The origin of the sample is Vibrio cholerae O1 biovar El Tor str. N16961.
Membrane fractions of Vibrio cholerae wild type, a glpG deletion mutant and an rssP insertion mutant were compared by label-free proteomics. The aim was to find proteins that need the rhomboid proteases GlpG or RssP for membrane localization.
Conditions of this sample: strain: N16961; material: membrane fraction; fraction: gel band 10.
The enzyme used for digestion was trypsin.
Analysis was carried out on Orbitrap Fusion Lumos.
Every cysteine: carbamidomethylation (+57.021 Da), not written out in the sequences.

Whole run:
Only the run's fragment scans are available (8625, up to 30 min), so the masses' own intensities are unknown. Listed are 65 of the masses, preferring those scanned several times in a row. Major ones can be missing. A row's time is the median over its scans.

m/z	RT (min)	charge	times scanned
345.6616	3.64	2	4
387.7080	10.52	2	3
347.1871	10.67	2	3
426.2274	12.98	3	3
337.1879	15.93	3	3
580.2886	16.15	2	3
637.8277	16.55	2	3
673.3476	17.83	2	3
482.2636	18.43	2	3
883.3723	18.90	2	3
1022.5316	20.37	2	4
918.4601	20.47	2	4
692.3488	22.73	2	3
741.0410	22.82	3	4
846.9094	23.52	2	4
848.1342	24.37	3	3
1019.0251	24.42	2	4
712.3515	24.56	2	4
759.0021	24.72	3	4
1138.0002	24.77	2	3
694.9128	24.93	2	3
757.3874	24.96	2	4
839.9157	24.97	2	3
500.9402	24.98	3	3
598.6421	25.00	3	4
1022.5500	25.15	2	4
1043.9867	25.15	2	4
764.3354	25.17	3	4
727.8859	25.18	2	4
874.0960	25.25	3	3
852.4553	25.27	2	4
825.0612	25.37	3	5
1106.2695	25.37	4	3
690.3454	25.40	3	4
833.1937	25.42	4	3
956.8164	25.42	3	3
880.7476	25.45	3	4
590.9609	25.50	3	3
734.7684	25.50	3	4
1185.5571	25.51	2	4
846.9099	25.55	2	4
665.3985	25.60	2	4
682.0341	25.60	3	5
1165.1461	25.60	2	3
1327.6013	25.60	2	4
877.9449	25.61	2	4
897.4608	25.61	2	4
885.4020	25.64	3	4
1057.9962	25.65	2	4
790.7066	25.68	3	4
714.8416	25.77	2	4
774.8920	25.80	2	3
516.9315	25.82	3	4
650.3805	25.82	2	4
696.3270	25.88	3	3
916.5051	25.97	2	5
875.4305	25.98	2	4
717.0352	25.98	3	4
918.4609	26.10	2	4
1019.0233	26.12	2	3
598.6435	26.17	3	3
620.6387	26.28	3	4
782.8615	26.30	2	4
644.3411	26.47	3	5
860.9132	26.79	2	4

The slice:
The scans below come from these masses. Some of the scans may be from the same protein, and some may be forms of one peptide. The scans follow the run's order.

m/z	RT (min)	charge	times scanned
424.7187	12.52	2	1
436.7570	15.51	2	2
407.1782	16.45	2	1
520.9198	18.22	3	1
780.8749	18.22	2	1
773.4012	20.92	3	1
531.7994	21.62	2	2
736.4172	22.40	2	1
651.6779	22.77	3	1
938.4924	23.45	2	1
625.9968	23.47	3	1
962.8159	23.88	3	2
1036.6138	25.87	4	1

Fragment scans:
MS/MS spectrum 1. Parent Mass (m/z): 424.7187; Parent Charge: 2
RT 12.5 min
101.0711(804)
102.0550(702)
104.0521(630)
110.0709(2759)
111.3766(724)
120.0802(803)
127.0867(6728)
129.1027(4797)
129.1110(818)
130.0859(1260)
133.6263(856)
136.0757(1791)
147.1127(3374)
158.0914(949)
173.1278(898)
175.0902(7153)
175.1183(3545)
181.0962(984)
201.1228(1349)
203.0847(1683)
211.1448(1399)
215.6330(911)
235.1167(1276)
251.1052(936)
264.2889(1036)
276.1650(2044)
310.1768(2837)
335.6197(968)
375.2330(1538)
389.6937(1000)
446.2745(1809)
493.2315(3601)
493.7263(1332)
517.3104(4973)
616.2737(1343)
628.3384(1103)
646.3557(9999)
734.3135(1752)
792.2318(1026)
Fragment matches:
  175.1183 y1
  276.1650 y2
  375.2330 y3
  446.2745 y4
  517.3104 y5
  646.3557 y6
  203.0847 b2
  158.0914 y1-NH3
  628.3384 y6-H2O
  175.0902 a2
  173.1278 internal VT-CO
  201.1228 internal VT
  102.0550 immonium E
  104.0521 immonium M
Best match: AMEAAVTR, 0.99
Protein: Phosphoheptose isomerase (diaA, A0A085Q5A7)

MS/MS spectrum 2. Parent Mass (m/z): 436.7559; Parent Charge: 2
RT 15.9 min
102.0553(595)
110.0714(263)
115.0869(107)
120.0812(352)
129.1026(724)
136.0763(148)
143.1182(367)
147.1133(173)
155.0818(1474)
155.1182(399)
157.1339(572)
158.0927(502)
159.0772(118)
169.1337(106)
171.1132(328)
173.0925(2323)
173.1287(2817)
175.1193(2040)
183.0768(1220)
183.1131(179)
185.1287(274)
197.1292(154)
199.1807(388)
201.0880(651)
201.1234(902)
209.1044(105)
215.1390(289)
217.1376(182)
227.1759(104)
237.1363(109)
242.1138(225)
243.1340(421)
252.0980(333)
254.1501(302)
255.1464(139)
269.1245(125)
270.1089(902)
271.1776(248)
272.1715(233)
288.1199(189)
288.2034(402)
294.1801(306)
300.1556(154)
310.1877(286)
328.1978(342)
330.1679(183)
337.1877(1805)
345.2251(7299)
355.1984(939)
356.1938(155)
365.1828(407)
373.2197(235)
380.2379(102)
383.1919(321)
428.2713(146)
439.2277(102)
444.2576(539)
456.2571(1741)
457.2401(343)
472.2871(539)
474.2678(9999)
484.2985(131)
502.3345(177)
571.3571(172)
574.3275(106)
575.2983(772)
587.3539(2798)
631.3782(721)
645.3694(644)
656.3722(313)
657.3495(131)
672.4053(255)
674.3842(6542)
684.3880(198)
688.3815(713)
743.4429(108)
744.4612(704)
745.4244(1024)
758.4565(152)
Fragment matches:
  175.1193 y1
  373.2197 y3
  444.2576 y4
  575.2983 y5
  688.3815 y6
  185.1287 b2
  158.0927 y1-NH3
  356.1938 y3-NH3
  157.1339 a2
Best match: AIIMAPTR, 0.90
Protein: ATP-dependent RNA helicase RhlB (rhlB, Q9KV52)
Likely co-fragmented peptide: EASLEGLR [z=2] - b2 201.0880, b3 288.1199, y2 288.2034, y3 345.2251, y4 474.2678, y5 587.3539, y6 674.3842, y7 745.4244

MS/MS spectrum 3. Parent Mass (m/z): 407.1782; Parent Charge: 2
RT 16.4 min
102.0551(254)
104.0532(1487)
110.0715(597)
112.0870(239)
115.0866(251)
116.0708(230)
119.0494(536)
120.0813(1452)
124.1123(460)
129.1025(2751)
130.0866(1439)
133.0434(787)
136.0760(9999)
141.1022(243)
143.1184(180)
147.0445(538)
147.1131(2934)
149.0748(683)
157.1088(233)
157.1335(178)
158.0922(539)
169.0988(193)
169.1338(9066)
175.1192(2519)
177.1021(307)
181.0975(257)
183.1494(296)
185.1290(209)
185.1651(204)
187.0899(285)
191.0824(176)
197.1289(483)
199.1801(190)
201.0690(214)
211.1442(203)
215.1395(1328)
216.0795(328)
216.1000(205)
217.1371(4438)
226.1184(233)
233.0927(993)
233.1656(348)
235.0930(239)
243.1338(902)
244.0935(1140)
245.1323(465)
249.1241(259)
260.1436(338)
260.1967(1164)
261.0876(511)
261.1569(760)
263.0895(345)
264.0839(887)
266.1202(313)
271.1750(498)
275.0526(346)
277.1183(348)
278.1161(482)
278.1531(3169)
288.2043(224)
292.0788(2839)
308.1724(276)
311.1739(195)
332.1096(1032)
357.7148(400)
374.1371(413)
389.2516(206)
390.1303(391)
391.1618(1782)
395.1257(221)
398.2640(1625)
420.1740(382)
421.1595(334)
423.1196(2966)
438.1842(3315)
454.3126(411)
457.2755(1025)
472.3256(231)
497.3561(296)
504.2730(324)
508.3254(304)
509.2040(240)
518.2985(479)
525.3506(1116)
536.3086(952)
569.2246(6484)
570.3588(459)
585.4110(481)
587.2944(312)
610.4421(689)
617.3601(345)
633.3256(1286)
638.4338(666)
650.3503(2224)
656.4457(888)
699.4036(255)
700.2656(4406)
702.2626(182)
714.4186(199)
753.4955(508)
Fragment matches: no assignments
Best match: unidentified

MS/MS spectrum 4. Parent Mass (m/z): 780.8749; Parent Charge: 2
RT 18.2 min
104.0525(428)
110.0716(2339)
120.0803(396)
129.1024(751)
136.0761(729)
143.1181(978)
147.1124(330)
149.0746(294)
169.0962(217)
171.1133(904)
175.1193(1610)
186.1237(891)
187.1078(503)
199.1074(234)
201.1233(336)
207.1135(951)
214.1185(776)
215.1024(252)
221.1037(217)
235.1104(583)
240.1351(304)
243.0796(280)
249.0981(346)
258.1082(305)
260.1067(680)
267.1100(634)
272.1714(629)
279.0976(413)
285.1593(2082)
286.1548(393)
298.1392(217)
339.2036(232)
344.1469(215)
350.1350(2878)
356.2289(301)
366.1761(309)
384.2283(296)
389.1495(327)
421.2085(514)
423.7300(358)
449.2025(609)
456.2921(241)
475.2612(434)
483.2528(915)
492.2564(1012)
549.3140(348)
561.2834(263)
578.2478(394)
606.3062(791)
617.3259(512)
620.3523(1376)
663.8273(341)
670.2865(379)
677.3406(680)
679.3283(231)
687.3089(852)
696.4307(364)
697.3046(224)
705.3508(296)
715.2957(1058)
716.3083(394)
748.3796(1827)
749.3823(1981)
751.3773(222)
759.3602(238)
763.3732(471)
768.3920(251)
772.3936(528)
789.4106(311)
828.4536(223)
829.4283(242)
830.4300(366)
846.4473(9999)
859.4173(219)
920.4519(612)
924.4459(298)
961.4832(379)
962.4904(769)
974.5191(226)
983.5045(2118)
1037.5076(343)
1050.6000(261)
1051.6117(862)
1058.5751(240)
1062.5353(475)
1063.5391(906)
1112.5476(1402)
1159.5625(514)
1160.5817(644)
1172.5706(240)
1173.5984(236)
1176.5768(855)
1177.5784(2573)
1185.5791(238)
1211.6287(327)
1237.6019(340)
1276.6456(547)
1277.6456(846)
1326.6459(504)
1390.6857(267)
Fragment matches:
  175.1193 y1
  549.3140 y5
  620.3523 y6
  846.4473 y8
  423.7300 y8(2+)
  983.5045 y9
  492.2564 y9(2+)
  1112.5476 y10
  1211.6287 y11
  606.3062 y11(2+)
  1326.6459 y12
  663.8273 y12(2+)
  235.1104 b2
  350.1350 b3
  449.2025 b4
  578.2478 b5
  715.2957 b6
  475.2612 y4-NH3
  829.4283 y8-NH3
  483.2528 y9-H2O(2+)
  207.1135 a2
  421.2085 a4
  687.3089 a6
  187.1078 internal DV-CO
  215.1024 internal DV
  249.0981 internal EH-H2O
  258.1082 internal EAG
  267.1100 internal EH
  279.0976 internal YD
  298.1392 internal PEA
  344.1469 internal DVE
  366.1761 internal VEH
  110.0716 immonium H
  120.0803 immonium F
  136.0761 immonium Y
Best match: AYDVEHPEAGVAFR, 0.99
Protein: Thioredoxin peroxidase (VC_0731, Q9KTZ9)
Likely co-fragmented peptide: AVNVNTNVAAMTAQR [z=2] - b2 171.1133, y6 677.3406, y7 748.3796, y9 961.4832, y10 1062.5353, y11 1176.5768

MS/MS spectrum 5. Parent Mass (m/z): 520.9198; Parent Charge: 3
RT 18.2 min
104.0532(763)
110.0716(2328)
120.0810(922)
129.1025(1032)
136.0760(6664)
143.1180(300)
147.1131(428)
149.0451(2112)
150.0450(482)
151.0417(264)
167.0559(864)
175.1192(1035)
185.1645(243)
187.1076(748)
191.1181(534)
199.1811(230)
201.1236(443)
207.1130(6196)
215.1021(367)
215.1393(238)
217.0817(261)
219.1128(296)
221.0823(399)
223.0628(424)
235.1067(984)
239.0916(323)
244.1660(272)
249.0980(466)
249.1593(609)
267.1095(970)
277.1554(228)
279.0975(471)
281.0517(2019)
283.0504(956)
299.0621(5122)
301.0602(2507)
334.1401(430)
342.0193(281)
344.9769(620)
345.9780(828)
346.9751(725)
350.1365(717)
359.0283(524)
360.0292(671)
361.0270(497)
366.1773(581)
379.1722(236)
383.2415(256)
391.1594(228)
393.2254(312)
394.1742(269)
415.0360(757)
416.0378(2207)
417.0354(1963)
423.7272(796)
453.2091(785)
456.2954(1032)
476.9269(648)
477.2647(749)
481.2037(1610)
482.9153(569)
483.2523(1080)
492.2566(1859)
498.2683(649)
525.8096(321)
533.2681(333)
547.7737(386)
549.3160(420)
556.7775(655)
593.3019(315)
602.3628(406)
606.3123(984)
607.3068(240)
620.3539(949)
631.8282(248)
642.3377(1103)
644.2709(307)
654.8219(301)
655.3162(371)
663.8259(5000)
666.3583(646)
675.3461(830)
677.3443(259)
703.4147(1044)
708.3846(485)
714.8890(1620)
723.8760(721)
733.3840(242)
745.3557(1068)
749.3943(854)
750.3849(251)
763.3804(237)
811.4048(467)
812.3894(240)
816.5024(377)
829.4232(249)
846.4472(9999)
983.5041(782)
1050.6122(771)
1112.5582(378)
Same neutral mass as scan 4, at another charge and at about the same time. The peaks in common include scan 4's y6, y8, y8(2+), y9, y9(2+), y10, y11(2+) and y12(2+).
Fragment matches:
  175.1192 y1
  393.2254 y3
  549.3160 y5
  620.3539 y6
  749.3943 y7
  846.4472 y8
  423.7272 y8(2+)
  983.5041 y9
  492.2566 y9(2+)
  1112.5582 y10
  556.7775 y10(2+)
  606.3123 y11(2+)
  663.8259 y12(2+)
  745.3557 y13(2+)
  235.1067 b2
  350.1365 b3
  829.4232 y8-NH3
  483.2523 y9-H2O(2+)
  547.7737 y10-H2O(2+)
  654.8219 y12-H2O(2+)
  655.3162 y12-NH3(2+)
  207.1130 a2
  187.1076 internal DV-CO
  191.1181 internal AF-CO
  215.1021 internal DV
  219.1128 internal AF
  249.0980 internal EH-H2O
  267.1095 internal EH
  279.0975 internal YD
  366.1773 internal VEH
  481.2037 internal DVEH
  110.0716 immonium H
  120.0810 immonium F
  136.0760 immonium Y
Best match: AYDVEHPEAGVAFR, 0.99
Protein: Thioredoxin peroxidase (VC_0731, Q9KTZ9)

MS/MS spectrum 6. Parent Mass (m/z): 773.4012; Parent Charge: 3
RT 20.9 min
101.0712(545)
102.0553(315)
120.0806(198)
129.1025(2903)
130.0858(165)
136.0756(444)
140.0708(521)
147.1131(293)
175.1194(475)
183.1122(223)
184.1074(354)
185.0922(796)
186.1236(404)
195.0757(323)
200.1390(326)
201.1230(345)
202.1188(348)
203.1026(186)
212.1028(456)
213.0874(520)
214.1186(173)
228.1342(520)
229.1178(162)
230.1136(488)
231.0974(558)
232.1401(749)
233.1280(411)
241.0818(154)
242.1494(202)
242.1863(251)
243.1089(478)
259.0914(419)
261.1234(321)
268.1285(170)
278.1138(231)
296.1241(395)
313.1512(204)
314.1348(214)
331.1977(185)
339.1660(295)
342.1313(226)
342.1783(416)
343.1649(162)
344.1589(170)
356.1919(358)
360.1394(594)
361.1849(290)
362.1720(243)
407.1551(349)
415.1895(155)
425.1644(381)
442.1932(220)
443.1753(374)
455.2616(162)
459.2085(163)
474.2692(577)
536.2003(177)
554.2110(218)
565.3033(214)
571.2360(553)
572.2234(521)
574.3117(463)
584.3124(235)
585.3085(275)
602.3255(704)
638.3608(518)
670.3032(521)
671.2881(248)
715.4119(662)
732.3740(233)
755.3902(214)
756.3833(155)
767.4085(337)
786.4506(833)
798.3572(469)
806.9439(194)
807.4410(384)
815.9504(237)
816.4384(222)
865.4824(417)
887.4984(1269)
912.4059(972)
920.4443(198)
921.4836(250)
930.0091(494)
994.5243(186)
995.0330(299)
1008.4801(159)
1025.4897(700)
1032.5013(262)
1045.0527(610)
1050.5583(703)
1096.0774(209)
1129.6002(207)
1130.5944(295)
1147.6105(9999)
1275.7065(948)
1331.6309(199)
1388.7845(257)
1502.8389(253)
Fragment matches:
  175.1194 y1
  232.1401 y2
  361.1849 y3
  474.2692 y4
  602.3255 y5
  715.4119 y6
  786.4506 y7
  887.4984 y8
  1050.5583 y9
  1147.6105 y10
  574.3117 y10(2+)
  1275.7065 y11
  638.3608 y11(2+)
  1388.7845 y12
  1502.8389 y13
  815.9504 y14(2+)
  865.4824 y15(2+)
  930.0091 y16(2+)
  994.5243 y17(2+)
  1045.0527 y18(2+)
  230.1136 b2
  344.1589 y3-NH3
  584.3124 y5-H2O
  585.3085 y5-NH3
  1129.6002 y10-H2O
  1130.5944 y10-NH3
  565.3033 y10-H2O(2+)
  806.9439 y14-H2O(2+)
  807.4410 y14-NH3(2+)
  921.4836 y16-NH3(2+)
  212.1028 b2-H2O
  213.0874 b2-NH3
  313.1512 b3-H2O
  314.1348 b3-NH3
  442.1932 b4-H2O
  443.1753 b4-NH3
  571.2360 b5-H2O
  572.2234 b5-NH3
  670.3032 b6-H2O
  671.2881 b6-NH3
  798.3572 b7-H2O
  912.4059 b8-H2O
  1025.4897 b9-H2O
  101.0712 a1
  202.1188 a2
  767.4085 precursor-H2O(3+)
  185.0922 internal TT-H2O
  200.1390 internal VQ-CO
  201.1230 internal EV-CO
  203.1026 internal TT
  228.1342 internal VQ
  229.1178 internal EV
  231.0974 internal TE
  233.1280 internal PY-CO
  241.0818 internal EE-H2O
  242.1494 internal LQ
  242.1863 internal LK
  243.1089 internal QN
  259.0914 internal EE
  261.1234 internal PY
  342.1313 internal TEE-H2O
  342.1783 internal VQN
  356.1919 internal QNL
  360.1394 internal TEE
  362.1720 internal PYT
  455.2616 internal VQNL
  459.2085 internal TEEV
  102.0553 immonium E
  136.0756 immonium Y
  995.0330 y17(2+) isotope
Best match: QTTEEVQNLKPYTALQLEGR, 0.99
Protein: Cytochrome c oxidase, subunit CcoO (VC_1441, Q9KS20)

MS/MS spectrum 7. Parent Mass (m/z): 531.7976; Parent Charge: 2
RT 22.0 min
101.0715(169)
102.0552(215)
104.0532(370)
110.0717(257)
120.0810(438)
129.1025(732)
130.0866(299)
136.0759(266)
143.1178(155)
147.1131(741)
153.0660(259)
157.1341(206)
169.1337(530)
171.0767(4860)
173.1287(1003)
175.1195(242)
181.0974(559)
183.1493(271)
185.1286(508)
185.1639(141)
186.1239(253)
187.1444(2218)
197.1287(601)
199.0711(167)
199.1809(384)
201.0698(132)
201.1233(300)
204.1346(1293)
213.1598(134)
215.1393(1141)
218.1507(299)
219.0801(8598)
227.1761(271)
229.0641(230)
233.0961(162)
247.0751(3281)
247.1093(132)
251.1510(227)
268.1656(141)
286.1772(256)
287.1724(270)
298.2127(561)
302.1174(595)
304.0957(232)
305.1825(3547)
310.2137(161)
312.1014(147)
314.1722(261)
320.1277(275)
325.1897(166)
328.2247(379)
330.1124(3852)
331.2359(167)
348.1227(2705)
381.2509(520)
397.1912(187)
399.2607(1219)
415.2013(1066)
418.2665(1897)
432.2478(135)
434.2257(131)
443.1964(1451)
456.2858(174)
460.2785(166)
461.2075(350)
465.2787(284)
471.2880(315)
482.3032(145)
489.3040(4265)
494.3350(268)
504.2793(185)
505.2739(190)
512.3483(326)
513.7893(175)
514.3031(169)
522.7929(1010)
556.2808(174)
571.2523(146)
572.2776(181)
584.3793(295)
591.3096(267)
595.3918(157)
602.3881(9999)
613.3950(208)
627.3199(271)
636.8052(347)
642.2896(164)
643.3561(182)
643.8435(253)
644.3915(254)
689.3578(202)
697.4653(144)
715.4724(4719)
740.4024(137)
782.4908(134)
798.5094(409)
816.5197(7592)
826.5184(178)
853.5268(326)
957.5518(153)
Fragment matches:
  147.1131 y1
  204.1346 y2
  305.1825 y3
  418.2665 y4
  489.3040 y5
  602.3881 y6
  715.4724 y7
  816.5197 y8
  247.0751 b2
  348.1227 b3
  461.2075 b4
  129.1025 y1-H2O
  130.0866 y1-NH3
  186.1239 y2-H2O
  287.1724 y3-H2O
  584.3793 y6-H2O
  697.4653 y7-H2O
  798.5094 y8-H2O
  465.2787 y9-H2O(2+)
  229.0641 b2-H2O
  330.1124 b3-H2O
  443.1964 b4-H2O
  556.2808 b5-H2O
  627.3199 b6-H2O
  740.4024 b7-H2O
  219.0801 a2
  320.1277 a3
  522.7929 precursor-H2O(2+)
  157.1341 internal IA-CO
  185.1286 internal IA
  187.1444 internal TI-CO
  197.1287 internal TI-H2O
  199.1809 internal II-CO
  215.1393 internal TI
  227.1761 internal II
  233.0961 internal MT
  268.1656 internal ALT-H2O
  286.1772 internal ALT
  298.2127 internal IIA
  310.2137 internal TII-H2O
  328.2247 internal TII
  399.2607 internal TIIA
  104.0532 immonium M
Best match: DMTIIALTGK, 0.99
Protein: Phosphoheptose isomerase (diaA, A0A085Q5A7)

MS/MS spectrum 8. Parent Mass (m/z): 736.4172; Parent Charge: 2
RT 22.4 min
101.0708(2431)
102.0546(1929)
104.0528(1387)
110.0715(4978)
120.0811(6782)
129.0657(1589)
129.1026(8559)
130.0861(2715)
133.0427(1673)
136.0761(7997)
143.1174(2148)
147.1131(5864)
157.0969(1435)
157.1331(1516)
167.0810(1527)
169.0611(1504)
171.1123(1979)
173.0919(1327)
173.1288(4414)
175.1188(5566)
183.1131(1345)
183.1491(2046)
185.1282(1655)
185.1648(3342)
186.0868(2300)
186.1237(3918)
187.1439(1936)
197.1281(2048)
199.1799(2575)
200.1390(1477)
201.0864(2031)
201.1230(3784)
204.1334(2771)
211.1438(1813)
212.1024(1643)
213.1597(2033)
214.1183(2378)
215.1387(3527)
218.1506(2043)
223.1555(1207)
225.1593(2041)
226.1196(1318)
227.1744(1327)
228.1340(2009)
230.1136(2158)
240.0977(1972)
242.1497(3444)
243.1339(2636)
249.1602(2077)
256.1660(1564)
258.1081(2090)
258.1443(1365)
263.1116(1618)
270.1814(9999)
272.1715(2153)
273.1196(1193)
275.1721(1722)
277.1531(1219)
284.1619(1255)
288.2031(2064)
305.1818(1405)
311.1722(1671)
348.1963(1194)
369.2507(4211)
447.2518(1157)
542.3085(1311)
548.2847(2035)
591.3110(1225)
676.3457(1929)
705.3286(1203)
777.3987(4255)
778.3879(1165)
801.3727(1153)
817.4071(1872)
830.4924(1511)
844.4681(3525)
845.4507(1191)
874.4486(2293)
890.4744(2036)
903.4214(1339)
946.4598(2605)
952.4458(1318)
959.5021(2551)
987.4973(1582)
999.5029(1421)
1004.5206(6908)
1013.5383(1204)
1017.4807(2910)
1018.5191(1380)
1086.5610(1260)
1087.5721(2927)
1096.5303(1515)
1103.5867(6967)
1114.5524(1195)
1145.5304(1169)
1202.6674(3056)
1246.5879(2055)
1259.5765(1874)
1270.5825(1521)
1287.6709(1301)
Fragment matches:
  147.1131 y1
  204.1334 y2
  275.1721 y3
  548.2847 y5
  676.3457 y6
  777.3987 y7
  890.4744 y8
  1004.5206 y9
  1103.5867 y10
  1202.6674 y11
  157.0969 b2
  270.1814 b3
  369.2507 b4
  130.0861 y1-NH3
  186.1237 y2-H2O
  258.1443 y3-NH3
  987.4973 y9-NH3
  1086.5610 y10-NH3
  129.1026 a2
  242.1497 internal LAG
  101.0708 immonium Q
  133.0427 immonium C(cam)
Best match: GVIVVNLTQCLAGK, 0.99
Protein: L-asparaginase 1 (VC_1995, Q9KQK3)

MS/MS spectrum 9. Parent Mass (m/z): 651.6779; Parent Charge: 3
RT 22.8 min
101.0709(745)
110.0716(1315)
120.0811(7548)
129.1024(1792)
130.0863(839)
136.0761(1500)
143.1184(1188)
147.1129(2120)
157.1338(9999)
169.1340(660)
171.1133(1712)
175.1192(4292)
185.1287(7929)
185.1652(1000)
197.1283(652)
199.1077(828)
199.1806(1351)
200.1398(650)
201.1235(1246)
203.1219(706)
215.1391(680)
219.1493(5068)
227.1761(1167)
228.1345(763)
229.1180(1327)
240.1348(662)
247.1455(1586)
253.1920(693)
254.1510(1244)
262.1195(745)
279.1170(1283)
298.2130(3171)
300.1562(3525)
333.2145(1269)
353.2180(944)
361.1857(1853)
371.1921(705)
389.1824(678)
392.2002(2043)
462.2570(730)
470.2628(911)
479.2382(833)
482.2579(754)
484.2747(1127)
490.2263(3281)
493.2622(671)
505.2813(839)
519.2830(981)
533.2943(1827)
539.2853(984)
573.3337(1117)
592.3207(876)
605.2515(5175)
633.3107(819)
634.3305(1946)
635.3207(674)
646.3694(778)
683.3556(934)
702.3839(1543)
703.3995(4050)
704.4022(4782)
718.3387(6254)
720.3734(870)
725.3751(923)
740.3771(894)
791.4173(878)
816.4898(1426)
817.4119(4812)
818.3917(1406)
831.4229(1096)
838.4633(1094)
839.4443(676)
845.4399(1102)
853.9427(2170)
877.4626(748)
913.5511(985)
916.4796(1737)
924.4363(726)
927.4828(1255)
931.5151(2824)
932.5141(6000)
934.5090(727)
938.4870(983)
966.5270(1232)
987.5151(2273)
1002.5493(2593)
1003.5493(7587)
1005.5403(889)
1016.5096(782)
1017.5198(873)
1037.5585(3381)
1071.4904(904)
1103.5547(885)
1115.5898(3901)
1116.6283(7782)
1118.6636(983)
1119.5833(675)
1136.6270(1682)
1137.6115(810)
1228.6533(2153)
Fragment matches:
  175.1192 y1
  490.2263 y4
  605.2515 y5
  718.3387 y6
  817.4119 y7
  916.4796 y8
  987.5151 y9
  1115.5898 y10
  1228.6533 y11
  683.3556 y12(2+)
  740.3771 y13(2+)
  853.9427 y15(2+)
  927.4828 y16(2+)
  247.1455 b2
  361.1857 b3
  725.3751 b6
  838.4633 b7
  966.5270 b8
  1037.5585 b9
  519.2830 b9(2+)
  1136.6270 b10
  845.4399 y15-NH3(2+)
  1119.5833 b10-NH3
  219.1493 a2
  479.2382 internal NLNH
  101.0709 immonium Q
  110.0716 immonium H
  120.0811 immonium F
Best match: VFNLNHIQAVVLDEADR, 0.99
Protein: ATP-dependent RNA helicase RhlB (rhlB, Q9KV52)
Likely co-fragmented peptide: AILADLGIAESVK [z=2] - y1 147.1129, b2 185.1287, b3 298.2130, y3 333.2145, y4 462.2570, y5 533.2943, y7 703.3995, y8 816.4898, y9 931.5151, y10 1002.5493

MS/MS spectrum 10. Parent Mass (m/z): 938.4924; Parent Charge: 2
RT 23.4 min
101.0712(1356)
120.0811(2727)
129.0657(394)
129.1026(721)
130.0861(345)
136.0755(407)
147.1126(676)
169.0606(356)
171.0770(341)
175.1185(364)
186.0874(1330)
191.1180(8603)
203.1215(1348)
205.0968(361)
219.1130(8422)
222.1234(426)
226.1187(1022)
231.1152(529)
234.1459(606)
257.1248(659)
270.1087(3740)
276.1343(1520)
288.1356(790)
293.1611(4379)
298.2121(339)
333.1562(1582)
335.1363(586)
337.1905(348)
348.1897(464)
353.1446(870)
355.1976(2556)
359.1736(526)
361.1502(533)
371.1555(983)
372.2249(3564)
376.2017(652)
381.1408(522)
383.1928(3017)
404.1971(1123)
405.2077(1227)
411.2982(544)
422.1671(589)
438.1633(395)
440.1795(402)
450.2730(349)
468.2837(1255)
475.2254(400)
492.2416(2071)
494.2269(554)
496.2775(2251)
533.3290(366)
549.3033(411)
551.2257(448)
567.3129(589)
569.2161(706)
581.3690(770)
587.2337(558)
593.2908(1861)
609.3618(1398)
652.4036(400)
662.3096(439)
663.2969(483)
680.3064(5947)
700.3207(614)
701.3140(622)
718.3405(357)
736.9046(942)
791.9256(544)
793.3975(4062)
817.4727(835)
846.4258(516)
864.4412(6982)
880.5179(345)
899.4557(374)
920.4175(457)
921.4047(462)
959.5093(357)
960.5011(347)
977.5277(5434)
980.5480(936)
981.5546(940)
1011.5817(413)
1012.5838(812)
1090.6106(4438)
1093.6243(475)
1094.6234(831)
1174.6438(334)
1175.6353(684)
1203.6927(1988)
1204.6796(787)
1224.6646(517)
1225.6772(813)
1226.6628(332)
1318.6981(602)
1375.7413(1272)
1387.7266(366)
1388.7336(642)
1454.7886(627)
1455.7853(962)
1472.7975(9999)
Fragment matches:
  147.1126 y1
  234.1459 y2
  348.1897 y3
  405.2077 y4
  492.2416 y5
  593.2908 y6
  793.3975 y8
  864.4412 y9
  977.5277 y10
  1090.6106 y11
  1203.6927 y12
  1375.7413 y14
  1472.7975 y15
  736.9046 y15(2+)
  219.1130 b2
  276.1343 b3
  404.1971 b4
  899.4557 b9
  129.1026 y1-H2O
  130.0861 y1-NH3
  662.3096 y7-H2O
  663.2969 y7-NH3
  846.4258 y9-H2O
  959.5093 y10-H2O
  960.5011 y10-NH3
  1454.7886 y15-H2O
  1455.7853 y15-NH3
  791.9256 y16-H2O(2+)
  191.1180 a2
  186.0874 internal GQ
  205.0968 internal FG
  226.1187 internal QP
  270.1087 internal PGD
  298.2121 internal LLA
  333.1562 internal FGQ
  383.1928 internal PGDI
  411.2982 internal ILLA
  496.2775 internal PGDIL
  609.3618 internal PGDILL
  101.0712 immonium Q
  120.0811 immonium F
Best match: AFGQPGDILLAISTSGNSK, 0.99
Protein: Phosphoheptose isomerase (diaA, A0A085Q5A7)
Likely co-fragmented peptide: MVGAQYMLYGNLSSIVK [z=2] - b2 231.1152, b3 288.1356, b4 359.1736, y5 533.3290, y8 817.4727, y9 980.5480, y10 1093.6243, y11 1224.6646, y12 1387.7266

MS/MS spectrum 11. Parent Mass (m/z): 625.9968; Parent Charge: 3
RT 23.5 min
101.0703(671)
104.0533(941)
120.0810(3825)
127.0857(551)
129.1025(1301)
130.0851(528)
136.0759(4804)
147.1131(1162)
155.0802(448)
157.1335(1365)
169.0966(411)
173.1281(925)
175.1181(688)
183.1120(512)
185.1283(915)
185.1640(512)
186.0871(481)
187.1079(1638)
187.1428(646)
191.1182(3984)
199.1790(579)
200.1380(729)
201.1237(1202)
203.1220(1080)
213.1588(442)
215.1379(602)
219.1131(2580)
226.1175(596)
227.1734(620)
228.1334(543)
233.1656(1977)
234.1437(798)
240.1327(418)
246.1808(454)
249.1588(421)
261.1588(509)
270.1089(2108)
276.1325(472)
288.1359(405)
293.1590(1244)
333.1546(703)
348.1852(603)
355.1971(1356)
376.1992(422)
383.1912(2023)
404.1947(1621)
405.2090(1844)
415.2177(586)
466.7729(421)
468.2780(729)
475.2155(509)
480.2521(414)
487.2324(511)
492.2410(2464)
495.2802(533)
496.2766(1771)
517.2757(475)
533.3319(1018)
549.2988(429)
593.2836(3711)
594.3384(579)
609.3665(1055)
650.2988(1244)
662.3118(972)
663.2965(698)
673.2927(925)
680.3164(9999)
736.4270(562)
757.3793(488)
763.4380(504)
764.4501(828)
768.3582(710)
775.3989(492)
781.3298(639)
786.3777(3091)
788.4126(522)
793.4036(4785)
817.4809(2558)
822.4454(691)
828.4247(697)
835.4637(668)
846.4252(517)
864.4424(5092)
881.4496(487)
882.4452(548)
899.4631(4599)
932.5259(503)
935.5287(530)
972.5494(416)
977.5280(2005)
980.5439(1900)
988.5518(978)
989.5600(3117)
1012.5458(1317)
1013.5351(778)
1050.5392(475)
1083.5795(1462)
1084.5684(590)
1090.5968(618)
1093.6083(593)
Same neutral mass as scan 10, at another charge and at about the same time. Shared peaks include that scan's y3, y4, y5, y6, y8, y9, y10 and y11.
Fragment matches:
  147.1131 y1
  234.1437 y2
  348.1852 y3
  405.2090 y4
  492.2410 y5
  593.2836 y6
  680.3164 y7
  793.4036 y8
  864.4424 y9
  977.5280 y10
  1090.5968 y11
  219.1131 b2
  276.1325 b3
  404.1947 b4
  673.2927 b7
  786.3777 b8
  899.4631 b9
  1012.5458 b10
  1083.5795 b11
  129.1025 y1-H2O
  130.0851 y1-NH3
  475.2155 y5-NH3
  662.3118 y7-H2O
  663.2965 y7-NH3
  775.3989 y8-H2O
  846.4252 y9-H2O
  768.3582 b8-H2O
  881.4496 b9-H2O
  882.4452 b9-NH3
  191.1182 a2
  376.1992 a4
  127.0857 internal PG-CO
  155.0802 internal PG
  157.1335 internal LA-CO
  173.1281 internal IS-CO
  183.1120 internal IS-H2O
  185.1283 internal LA
  186.0871 internal GQ
  199.1790 internal IL-CO
  201.1237 internal IS
  226.1175 internal QP
  227.1734 internal IL
  270.1089 internal PGD
  333.1546 internal FGQ
  383.1912 internal PGDI
  496.2766 internal PGDIL
  101.0703 immonium Q
  120.0810 immonium F
Best match: AFGQPGDILLAISTSGNSK, 0.99
Protein: Phosphoheptose isomerase (diaA, A0A085Q5A7)

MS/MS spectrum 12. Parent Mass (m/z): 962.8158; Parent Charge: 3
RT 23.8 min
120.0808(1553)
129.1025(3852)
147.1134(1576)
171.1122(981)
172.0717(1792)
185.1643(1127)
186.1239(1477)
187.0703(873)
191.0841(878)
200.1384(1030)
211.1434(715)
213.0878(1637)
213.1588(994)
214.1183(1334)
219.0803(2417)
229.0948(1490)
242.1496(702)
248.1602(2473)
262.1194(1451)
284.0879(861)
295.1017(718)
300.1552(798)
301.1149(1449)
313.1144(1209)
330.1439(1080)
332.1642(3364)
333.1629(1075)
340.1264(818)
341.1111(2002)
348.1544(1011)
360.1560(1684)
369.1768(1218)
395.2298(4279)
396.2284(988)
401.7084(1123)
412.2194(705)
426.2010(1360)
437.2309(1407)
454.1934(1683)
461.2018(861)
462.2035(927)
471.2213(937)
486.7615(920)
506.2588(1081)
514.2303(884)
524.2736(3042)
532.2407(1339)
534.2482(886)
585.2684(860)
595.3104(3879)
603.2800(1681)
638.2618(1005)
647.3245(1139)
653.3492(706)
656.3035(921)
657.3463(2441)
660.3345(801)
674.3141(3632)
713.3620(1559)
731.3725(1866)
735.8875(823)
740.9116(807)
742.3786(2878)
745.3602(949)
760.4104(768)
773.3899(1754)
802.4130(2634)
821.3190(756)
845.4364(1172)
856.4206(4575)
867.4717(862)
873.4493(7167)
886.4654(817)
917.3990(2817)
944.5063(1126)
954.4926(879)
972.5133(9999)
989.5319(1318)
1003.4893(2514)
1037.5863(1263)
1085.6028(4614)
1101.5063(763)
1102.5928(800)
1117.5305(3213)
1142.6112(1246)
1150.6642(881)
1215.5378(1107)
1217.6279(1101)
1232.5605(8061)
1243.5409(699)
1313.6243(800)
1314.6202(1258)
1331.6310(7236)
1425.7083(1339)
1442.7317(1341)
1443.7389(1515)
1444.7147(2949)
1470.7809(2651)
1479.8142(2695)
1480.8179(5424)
Fragment matches:
  147.1134 y1
  248.1602 y2
  395.2298 y3
  524.2736 y4
  595.3104 y5
  742.3786 y6
  856.4206 y7
  1003.4893 y8
  1117.5305 y9
  1232.5605 y10
  1331.6310 y11
  1444.7147 y12
  200.1384 b2
  412.2194 b4
  660.3345 b6
  731.3725 b7
  802.4130 b8
  401.7084 b8(2+)
  873.4493 b9
  437.2309 b9(2+)
  972.5133 b10
  486.7615 b10(2+)
  1085.6028 b11
  1142.6112 b12
  657.3463 b14(2+)
  1442.7317 b15
  129.1025 y1-H2O
  506.2588 y4-H2O
  1215.5378 y10-NH3
  1313.6243 y11-H2O
  713.3620 b7-H2O
  1425.7083 b15-NH3
  171.1122 internal AV
  172.0717 internal GN
  185.1643 internal VL-CO
  187.0703 internal GE
  213.0878 internal PD
  213.1588 internal VL
  214.1183 internal AAA
  229.0948 internal GNG
  242.1496 internal AAV
  262.1194 internal NF
  300.1552 internal GEI
  301.1149 internal NGE
  330.1439 internal FAE-H2O
  348.1544 internal FAE
  360.1560 internal PDF
  461.2018 internal PDFT
  532.2407 internal PDFTA
  603.2800 internal PDFTAA
  120.0808 immonium F
  1314.6202 y11-H2O isotope
  1443.7389 b15 isotope
Best match: KAPDFTAAAVLGNGEIVDNFNFAEFTK, 0.99
Protein: Thioredoxin peroxidase (VC_0731, Q9KTZ9)

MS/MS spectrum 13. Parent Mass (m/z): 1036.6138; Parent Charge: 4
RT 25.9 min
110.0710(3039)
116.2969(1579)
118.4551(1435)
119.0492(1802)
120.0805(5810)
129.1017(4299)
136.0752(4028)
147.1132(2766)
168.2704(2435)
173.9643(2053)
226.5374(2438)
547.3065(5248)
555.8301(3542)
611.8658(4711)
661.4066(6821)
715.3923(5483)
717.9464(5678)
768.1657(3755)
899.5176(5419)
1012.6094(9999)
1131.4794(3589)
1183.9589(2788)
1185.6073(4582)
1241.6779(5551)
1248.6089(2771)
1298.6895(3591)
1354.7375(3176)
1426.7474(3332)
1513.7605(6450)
Fragment matches: no assignments
Best match: not identified

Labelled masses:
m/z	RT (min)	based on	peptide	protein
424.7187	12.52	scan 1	AMEAAVTR	diaA
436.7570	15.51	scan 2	AIIMAPTR	rhlB
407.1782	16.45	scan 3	unlabelled	-
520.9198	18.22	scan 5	AYDVEHPEAGVAFR	Thioredoxin peroxidase (Q9KTZ9)
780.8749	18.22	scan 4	AYDVEHPEAGVAFR	Thioredoxin peroxidase (Q9KTZ9)
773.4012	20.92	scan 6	QTTEEVQNLKPYTALQLEGR	Cytochrome c oxidase, subunit CcoO (Q9KS20)
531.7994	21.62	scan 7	DMTIIALTGK	diaA
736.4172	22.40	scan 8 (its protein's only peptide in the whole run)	GVIVVNLTQCLAGK	L-asparaginase 1 (Q9KQK3) (rests on one peptide)
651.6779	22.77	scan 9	VFNLNHIQAVVLDEADR	rhlB
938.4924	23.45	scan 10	AFGQPGDILLAISTSGNSK	diaA
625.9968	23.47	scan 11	AFGQPGDILLAISTSGNSK	diaA
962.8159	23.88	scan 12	KAPDFTAAAVLGNGEIVDNFNFAEFTK	Thioredoxin peroxidase (Q9KTZ9)
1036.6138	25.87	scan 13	unlabelled	-

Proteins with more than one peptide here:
- Scans 1, 7, 10 and 11: 3 peptides of Phosphoheptose isomerase (diaA, A0A085Q5A7). These scans cover residues 105-123 and 128-145 of its 196 residues.
- Scans 2 and 9: 2 peptides of ATP-dependent RNA helicase RhlB (rhlB, Q9KV52). These scans cover residues 87-94 and 153-169 of its 438 residues.
- Scans 4, 5 and 12: 2 peptides of Thioredoxin peroxidase (VC_0731, Q9KTZ9). These scans cover residues 13-39 and 119-132 of its 207 residues.